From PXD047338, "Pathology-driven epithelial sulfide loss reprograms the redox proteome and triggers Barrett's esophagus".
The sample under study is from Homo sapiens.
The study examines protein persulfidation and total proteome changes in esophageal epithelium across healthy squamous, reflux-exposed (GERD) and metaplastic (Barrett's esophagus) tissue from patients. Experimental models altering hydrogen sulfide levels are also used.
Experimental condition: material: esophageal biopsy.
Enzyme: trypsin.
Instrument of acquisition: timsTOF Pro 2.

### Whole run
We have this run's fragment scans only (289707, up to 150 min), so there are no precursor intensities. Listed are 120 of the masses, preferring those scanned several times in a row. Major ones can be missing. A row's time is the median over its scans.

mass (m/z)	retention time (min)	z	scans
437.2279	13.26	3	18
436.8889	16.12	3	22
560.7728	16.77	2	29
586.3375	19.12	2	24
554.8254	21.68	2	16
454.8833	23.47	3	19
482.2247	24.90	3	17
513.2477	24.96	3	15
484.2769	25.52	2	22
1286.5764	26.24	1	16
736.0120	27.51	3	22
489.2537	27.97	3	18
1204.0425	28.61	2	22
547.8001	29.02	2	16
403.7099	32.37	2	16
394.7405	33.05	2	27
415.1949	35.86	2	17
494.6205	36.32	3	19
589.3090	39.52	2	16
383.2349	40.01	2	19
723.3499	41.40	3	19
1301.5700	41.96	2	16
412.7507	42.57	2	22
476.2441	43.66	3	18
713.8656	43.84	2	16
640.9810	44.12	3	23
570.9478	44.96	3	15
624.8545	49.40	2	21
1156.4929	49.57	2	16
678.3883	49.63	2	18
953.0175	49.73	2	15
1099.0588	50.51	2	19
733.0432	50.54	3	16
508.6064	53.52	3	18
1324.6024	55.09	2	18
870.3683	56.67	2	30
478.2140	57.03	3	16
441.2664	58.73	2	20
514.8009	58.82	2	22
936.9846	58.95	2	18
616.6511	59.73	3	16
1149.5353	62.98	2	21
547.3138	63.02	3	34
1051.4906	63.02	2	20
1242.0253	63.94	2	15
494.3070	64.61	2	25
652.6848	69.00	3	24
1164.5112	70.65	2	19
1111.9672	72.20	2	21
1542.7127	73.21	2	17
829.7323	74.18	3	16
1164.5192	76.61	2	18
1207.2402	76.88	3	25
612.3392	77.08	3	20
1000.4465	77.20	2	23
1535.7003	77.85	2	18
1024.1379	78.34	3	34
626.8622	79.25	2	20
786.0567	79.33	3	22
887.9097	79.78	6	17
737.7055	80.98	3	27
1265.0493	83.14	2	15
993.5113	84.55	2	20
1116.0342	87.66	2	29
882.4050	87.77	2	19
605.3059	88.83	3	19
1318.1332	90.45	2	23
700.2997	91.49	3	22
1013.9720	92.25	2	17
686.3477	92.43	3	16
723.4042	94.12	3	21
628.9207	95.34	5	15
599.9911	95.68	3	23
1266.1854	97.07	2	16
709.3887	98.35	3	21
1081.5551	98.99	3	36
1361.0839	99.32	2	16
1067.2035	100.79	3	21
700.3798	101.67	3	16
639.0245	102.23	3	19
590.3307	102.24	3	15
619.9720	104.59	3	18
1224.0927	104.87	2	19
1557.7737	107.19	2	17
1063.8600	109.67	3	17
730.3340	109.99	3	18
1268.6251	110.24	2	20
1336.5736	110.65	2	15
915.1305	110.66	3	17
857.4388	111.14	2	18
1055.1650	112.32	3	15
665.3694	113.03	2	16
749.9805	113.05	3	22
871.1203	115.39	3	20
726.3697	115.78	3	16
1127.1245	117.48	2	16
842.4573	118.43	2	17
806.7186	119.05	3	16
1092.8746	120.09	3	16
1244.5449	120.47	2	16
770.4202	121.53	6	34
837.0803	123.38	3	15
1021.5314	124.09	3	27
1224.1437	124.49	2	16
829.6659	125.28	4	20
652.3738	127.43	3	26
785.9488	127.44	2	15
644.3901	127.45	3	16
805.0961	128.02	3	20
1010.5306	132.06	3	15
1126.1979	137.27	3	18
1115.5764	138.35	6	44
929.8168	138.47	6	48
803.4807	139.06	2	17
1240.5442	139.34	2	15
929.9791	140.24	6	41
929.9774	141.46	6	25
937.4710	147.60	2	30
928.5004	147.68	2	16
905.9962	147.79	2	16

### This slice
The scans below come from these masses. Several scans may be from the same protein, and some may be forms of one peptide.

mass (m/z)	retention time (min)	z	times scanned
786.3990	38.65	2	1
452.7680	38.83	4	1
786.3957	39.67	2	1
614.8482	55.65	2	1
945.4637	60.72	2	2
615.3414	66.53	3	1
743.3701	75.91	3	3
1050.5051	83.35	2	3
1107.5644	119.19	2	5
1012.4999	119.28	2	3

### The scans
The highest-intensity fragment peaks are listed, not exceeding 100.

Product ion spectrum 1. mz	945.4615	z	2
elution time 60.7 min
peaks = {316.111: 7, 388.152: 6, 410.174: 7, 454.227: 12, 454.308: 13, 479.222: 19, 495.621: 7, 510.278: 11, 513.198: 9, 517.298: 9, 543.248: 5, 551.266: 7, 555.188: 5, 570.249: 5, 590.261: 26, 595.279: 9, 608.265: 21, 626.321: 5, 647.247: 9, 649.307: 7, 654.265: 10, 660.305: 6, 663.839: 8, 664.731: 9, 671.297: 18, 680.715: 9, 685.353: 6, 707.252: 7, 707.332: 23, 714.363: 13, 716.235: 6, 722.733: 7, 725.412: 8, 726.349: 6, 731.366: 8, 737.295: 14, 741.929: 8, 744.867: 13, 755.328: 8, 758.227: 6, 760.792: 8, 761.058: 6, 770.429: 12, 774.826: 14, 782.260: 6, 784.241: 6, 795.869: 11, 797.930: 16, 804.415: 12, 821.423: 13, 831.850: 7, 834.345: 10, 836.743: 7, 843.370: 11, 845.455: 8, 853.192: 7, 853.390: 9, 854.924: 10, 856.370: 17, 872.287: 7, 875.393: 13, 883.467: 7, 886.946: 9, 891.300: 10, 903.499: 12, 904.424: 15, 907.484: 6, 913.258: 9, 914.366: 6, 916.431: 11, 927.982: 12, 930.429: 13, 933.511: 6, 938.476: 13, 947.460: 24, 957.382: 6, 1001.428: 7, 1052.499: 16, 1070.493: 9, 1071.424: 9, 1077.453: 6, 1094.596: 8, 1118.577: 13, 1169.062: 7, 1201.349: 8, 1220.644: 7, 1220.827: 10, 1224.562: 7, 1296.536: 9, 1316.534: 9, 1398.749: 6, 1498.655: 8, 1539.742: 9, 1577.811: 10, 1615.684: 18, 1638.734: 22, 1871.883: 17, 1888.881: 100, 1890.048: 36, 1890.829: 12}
Proposed peptide: ADELNQTGQILVEQM(ox)GK
P(correct): 99%
Fragment annotation:
590.26	y_5-H2O+
707.33	y_6+
608.27	y_5+
479.22	y_4+
671.30	b_6+
1052.50	b_10-H2O+
1118.58	y_10+
654.27	b_6-NH3+
1539.74	b_14+
1070.49	b_10+
731.37	y_13++
755.33	b_7-NH3+
316.11	b_3+
933.51	y_8+
543.25	b_5+

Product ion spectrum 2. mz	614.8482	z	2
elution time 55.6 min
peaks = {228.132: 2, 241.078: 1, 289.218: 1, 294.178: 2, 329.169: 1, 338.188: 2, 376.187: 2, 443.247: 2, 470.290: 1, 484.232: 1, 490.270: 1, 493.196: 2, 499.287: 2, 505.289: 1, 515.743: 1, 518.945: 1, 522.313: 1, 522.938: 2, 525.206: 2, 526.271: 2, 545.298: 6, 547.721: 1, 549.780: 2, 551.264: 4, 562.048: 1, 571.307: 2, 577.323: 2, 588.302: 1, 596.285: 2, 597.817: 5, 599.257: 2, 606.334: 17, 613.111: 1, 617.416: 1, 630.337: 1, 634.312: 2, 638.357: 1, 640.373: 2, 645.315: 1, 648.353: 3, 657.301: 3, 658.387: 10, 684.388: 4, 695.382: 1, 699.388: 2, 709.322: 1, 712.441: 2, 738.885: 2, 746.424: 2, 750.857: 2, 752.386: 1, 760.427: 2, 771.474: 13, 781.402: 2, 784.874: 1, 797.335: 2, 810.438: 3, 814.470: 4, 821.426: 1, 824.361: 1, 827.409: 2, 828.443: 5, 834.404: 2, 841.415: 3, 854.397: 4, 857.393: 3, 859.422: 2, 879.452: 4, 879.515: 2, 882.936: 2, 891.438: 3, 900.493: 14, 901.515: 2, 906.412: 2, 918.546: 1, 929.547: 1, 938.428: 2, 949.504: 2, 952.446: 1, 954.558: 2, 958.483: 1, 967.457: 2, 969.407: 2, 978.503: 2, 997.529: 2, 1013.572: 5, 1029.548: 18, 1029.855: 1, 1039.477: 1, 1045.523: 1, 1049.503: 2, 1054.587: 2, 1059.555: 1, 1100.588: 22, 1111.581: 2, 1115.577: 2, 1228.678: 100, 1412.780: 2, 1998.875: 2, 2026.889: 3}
Proposed peptide: KAEELLQELR
P(correct): 99%
Fragment annotation:
1228.68	prec+
1100.59	y_9+
1029.55	y_8+
606.33	prec-NH3++
771.47	y_6+
658.39	y_5+
545.30	y_4+
684.39	b_6+
640.37	y_5-H2O+
1054.59	b_9+
571.31	b_5+

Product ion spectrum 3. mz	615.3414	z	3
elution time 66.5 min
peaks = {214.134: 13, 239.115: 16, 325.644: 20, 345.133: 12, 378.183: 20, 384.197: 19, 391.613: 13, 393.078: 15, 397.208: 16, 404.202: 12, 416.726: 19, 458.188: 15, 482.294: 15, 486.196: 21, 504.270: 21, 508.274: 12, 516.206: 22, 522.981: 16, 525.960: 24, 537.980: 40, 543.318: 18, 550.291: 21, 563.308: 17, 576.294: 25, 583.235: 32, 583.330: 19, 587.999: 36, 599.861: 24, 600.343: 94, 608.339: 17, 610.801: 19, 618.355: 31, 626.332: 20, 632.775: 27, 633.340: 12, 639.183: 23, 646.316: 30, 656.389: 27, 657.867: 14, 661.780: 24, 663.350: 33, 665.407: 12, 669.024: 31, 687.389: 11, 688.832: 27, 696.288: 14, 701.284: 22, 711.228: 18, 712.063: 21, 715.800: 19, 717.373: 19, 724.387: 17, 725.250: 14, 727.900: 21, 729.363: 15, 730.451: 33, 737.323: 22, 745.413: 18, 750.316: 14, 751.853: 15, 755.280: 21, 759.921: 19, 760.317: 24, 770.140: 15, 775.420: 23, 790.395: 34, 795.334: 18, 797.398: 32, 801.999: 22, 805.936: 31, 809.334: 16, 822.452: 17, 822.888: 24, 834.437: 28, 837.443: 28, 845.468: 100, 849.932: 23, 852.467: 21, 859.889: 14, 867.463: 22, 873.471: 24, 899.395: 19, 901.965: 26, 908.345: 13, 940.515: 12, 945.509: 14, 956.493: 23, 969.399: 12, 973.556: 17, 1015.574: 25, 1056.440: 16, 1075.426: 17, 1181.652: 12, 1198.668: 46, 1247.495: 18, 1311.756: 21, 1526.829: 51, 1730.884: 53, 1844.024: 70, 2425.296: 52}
Proposed peptide: LGM(ox)SQIPQKDLLETVR
P(correct): 90%
Fragment annotation:
845.47	y_7+
600.34	y_5-NH3+
1730.88	y_15+
1526.83	y_13+
1198.67	y_10+
730.45	y_6+
646.32	b_6+
837.44	y_14++
656.39	y_11++
516.21	b_5-NH3+
504.27	y_4+
1311.76	y_11+
973.56	y_8+
1181.65	y_10-NH3+

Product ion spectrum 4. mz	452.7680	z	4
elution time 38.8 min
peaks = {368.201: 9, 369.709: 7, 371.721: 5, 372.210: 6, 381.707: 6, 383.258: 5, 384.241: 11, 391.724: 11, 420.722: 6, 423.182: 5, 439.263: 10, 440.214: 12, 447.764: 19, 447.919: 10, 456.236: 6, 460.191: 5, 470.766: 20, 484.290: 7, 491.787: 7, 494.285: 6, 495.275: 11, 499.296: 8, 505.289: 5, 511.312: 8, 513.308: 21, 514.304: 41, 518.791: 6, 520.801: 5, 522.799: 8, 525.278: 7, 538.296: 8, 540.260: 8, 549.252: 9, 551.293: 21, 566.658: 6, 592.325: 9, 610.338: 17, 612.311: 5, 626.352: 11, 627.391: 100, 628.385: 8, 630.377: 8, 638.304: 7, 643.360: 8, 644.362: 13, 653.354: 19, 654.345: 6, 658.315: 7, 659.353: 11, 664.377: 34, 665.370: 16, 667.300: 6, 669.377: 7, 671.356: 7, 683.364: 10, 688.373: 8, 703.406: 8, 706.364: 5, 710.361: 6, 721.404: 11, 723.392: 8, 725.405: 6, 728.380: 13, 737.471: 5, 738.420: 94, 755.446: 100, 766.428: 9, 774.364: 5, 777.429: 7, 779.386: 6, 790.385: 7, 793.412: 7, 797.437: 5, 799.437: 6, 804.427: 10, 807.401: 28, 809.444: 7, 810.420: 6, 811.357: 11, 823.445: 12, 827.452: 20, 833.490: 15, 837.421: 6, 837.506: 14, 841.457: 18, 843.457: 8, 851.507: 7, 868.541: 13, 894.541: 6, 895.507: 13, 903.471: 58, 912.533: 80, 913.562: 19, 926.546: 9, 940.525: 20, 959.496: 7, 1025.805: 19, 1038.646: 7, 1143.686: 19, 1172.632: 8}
Proposed peptide: RGKNNTVGLIQLNRPK
P(correct): 90%
Fragment annotation:
755.45	y_6+
627.39	y_5+
738.42	y_6-NH3+
912.53	a_9+
514.30	y_4+
470.77	b_9++
940.53	b_9+
827.45	b_8+
653.35	b_6-H2O+
868.54	y_7+
368.20	int. NRP
511.31	y_9-NH3++
643.36	a_6+
809.44	b_8-H2O+
851.51	y_7-NH3+
1038.65	y_9+
671.36	b_6+
810.42	b_8-NH3+
725.41	y_13-NH3++
518.79	b_10-NH3++

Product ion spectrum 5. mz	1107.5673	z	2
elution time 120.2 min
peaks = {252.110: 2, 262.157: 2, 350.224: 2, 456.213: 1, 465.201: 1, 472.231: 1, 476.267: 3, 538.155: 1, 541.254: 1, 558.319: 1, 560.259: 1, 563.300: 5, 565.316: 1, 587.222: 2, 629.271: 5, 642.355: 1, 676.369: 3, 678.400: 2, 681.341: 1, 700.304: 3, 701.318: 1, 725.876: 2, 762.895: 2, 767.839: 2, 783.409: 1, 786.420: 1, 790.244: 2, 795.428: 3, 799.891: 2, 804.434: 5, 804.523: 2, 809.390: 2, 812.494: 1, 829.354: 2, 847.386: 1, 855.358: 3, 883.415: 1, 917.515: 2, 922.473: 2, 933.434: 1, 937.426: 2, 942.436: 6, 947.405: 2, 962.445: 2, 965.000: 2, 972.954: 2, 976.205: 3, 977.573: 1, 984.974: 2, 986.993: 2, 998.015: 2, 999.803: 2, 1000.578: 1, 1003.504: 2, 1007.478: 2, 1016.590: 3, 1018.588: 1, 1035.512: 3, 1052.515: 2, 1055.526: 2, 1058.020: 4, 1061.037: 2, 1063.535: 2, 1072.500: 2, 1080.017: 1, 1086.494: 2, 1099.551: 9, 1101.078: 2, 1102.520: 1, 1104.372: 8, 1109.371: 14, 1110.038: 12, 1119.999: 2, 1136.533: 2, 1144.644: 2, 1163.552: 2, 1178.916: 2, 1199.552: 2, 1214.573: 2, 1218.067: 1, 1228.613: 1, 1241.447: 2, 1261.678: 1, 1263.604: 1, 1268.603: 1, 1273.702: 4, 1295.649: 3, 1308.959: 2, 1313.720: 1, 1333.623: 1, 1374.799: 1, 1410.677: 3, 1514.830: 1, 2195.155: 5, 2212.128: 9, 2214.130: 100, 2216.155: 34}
Proposed peptide: LQEEEAELQQVLQLSLTDK
P(correct): 90%
Fragment annotation:
2214.13	prec+
942.44	b_8+
804.43	y_7+
629.27	b_5+
563.30	y_5+
700.30	b_6+
476.27	y_4+
676.37	y_6+
1016.59	y_9+
1410.68	b_12+
829.35	b_7+
1144.64	y_10+
986.99	y_17++
922.47	y_16++
917.52	y_8+
786.42	y_7-H2O+
1514.83	y_13+

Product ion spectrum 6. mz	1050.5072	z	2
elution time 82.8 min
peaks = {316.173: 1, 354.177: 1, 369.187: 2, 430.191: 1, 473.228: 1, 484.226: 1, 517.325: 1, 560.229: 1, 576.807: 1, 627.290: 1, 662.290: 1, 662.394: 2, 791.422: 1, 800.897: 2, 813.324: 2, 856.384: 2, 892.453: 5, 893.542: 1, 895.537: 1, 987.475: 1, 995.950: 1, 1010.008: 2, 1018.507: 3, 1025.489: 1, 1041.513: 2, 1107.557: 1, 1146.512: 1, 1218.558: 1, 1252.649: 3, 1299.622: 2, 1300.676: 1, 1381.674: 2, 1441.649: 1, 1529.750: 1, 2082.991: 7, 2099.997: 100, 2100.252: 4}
Proposed peptide: ESVNAAFEM(ox)TLTEGSKLEK
P(correct): 90%
Fragment annotation:
2100.00	prec+
1252.65	y_11+
1018.51	prec-CH4SO++
1041.51	prec-H2O++
1381.67	y_12+
856.38	b_16++
517.33	y_4+
430.19	b_4+

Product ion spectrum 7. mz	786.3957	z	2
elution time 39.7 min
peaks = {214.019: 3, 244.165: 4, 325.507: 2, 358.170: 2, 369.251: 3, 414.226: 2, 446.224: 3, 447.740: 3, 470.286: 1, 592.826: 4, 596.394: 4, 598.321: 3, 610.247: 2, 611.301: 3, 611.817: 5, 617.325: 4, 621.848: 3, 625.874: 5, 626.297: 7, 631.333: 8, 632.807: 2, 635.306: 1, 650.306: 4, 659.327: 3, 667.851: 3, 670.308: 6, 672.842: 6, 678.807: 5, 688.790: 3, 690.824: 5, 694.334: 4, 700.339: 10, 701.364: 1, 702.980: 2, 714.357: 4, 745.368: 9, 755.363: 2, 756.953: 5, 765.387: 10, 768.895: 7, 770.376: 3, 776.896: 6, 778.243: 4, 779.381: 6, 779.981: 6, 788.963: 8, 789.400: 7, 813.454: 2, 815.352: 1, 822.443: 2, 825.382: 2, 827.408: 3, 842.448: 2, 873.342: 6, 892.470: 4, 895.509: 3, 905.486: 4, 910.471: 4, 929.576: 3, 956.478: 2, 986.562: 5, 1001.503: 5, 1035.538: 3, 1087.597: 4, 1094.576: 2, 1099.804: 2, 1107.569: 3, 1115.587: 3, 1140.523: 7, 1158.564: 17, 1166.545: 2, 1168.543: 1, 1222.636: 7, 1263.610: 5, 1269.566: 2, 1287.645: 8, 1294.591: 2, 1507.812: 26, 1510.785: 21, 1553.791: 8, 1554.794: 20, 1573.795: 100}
Proposed peptide: TAIQTTEIKEYM(ox)K
P(correct): 90%
Fragment annotation:
1158.56	y_9+
745.37	b_7+
1222.64	y_10-CH4SO+
986.56	b_9+
714.36	y_5+
1087.60	a_10+
1115.59	b_10+
598.32	b_6-H2O+
956.48	y_7+
1094.58	y_9-CH4SO+
414.23	y_6++
635.31	y_10-NH3++

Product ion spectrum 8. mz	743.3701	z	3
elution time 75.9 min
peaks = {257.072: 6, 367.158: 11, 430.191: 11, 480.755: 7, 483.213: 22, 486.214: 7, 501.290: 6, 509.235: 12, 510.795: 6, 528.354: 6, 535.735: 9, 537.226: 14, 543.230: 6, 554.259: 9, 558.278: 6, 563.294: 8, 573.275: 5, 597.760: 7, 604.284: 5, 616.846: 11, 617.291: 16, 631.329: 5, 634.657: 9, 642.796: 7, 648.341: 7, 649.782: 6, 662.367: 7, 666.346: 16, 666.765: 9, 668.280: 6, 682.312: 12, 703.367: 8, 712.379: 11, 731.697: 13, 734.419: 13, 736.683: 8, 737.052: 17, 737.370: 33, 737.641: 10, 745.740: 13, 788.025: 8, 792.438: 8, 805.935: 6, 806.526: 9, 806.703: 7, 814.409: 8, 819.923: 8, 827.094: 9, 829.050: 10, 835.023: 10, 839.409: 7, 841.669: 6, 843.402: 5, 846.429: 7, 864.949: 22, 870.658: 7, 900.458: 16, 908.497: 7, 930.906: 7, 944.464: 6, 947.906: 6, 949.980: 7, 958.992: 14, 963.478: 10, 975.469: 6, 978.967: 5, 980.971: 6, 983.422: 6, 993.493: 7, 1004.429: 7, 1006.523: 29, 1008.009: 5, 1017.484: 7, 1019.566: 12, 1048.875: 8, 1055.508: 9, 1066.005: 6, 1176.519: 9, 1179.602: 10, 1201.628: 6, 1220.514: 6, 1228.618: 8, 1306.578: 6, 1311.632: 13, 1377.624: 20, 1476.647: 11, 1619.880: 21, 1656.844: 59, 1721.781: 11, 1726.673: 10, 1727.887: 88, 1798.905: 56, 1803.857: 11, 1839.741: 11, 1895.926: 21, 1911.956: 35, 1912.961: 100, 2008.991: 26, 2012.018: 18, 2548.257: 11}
Proposed peptide: ESVNAAFEM(ox)TLTEGSKLEKK
P(correct): 90%
Fragment annotation:
1912.96	y_17+
1727.89	y_15+
1656.84	y_14+
1798.91	y_16+
737.37	prec-H2O+++
1006.52	y_18++
483.21	b_5-H2O+
1895.93	y_17-NH3+
2012.02	y_18+
1019.57	y_9+
430.19	b_4+
554.26	b_6-H2O+
819.92	y_14-H2O++
501.29	y_9-H2O++

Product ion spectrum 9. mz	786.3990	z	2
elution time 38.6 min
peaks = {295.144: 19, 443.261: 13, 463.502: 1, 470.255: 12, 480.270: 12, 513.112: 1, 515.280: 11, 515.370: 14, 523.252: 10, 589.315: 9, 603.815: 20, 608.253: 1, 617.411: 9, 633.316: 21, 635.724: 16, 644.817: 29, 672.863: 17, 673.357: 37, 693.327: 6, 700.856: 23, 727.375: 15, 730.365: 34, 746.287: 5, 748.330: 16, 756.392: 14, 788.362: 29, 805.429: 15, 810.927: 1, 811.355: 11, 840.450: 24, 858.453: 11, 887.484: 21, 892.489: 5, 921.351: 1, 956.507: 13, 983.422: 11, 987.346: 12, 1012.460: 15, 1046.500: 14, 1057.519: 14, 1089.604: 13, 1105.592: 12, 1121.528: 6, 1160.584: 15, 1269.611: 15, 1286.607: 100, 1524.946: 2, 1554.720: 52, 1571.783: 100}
Proposed peptide: TAIQTTEIKEYM(ox)K
P(correct): 90%
Fragment annotation:
1286.61	y_10+
840.45	b_8-H2O+
1269.61	y_10-NH3+
727.38	b_7-H2O+
1057.52	y_8+
515.28	b_5+
858.45	b_8+

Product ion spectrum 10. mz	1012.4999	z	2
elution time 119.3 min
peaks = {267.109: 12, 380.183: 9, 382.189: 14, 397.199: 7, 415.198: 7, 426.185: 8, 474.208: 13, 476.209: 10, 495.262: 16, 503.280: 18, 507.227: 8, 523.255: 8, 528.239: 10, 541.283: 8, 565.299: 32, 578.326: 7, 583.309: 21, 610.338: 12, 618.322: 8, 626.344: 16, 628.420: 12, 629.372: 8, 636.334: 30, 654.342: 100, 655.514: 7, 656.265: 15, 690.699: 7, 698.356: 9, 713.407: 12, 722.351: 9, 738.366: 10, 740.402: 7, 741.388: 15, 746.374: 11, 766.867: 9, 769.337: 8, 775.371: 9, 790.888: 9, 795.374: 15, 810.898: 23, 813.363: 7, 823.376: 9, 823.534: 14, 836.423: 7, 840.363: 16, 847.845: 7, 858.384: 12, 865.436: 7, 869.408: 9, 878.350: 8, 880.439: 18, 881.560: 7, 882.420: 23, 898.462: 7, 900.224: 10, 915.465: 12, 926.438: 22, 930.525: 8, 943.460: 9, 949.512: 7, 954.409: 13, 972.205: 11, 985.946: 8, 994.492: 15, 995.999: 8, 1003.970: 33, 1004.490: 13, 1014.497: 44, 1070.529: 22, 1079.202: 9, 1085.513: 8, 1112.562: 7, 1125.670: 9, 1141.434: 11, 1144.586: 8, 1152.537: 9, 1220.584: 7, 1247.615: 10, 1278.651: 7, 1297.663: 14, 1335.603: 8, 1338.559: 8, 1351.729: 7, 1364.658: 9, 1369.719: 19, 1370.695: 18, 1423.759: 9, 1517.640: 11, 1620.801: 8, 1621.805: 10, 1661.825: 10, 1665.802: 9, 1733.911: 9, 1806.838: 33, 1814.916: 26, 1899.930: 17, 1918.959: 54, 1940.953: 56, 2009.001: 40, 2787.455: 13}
Proposed peptide: GLSPLDAPELDGLDQVGQIS
P(correct): 90%
Fragment annotation:
654.34	b_7+
1918.96	b_19+
565.30	b_6-H2O+
636.33	b_7-H2O+
583.31	b_6+
503.28	y_5+
880.44	b_9+
1370.70	y_13+
626.34	a_7+
746.37	y_7+
1621.81	b_16+ M+1
1144.59	y_11+
1620.80	b_16+
898.46	y_9-H2O+
1278.65	b_13+

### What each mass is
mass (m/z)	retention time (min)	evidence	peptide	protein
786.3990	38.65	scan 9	TAIQTTEIKEYM(ox)K	UTRN
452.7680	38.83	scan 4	RGKNNTVGLIQLNRPK	ECHS1
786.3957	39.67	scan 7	TAIQTTEIKEYM(ox)K	UTRN
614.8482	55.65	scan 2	KAEELLQELR	PPFIBP2
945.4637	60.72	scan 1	ADELNQTGQILVEQM(ox)GK	UTRN
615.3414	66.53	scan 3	LGM(ox)SQIPQKDLLETVR	UTRN
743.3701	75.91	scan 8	ESVNAAFEM(ox)TLTEGSKLEKK	ECHS1
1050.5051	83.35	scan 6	ESVNAAFEM(ox)TLTEGSKLEK	ECHS1
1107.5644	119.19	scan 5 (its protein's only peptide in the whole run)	LQEEEAELQQVLQLSLTDK	ANKRD13A (rests on one peptide)
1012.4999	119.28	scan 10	GLSPLDAPELDGLDQVGQIS	PPFIBP2

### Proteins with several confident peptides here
- Scans 1, 3, 7 and 9: 3 peptides of Utrophin (UTRN, P46939). These scans cover residues 642-657, 708-720 and 745-761 of its 3433 residues.
- Scans 2 and 10: 2 peptides of Liprin-beta-2 (PPFIBP2, Q8ND30). These scans cover residues 204-213 and 857-876 of its 876 residues.
- Scans 4, 6 and 8: 3 peptides of Enoyl-CoA hydratase, mitochondrial (ECHS1, P30084). These scans cover residues 41-56 and 242-261 of its 290 residues.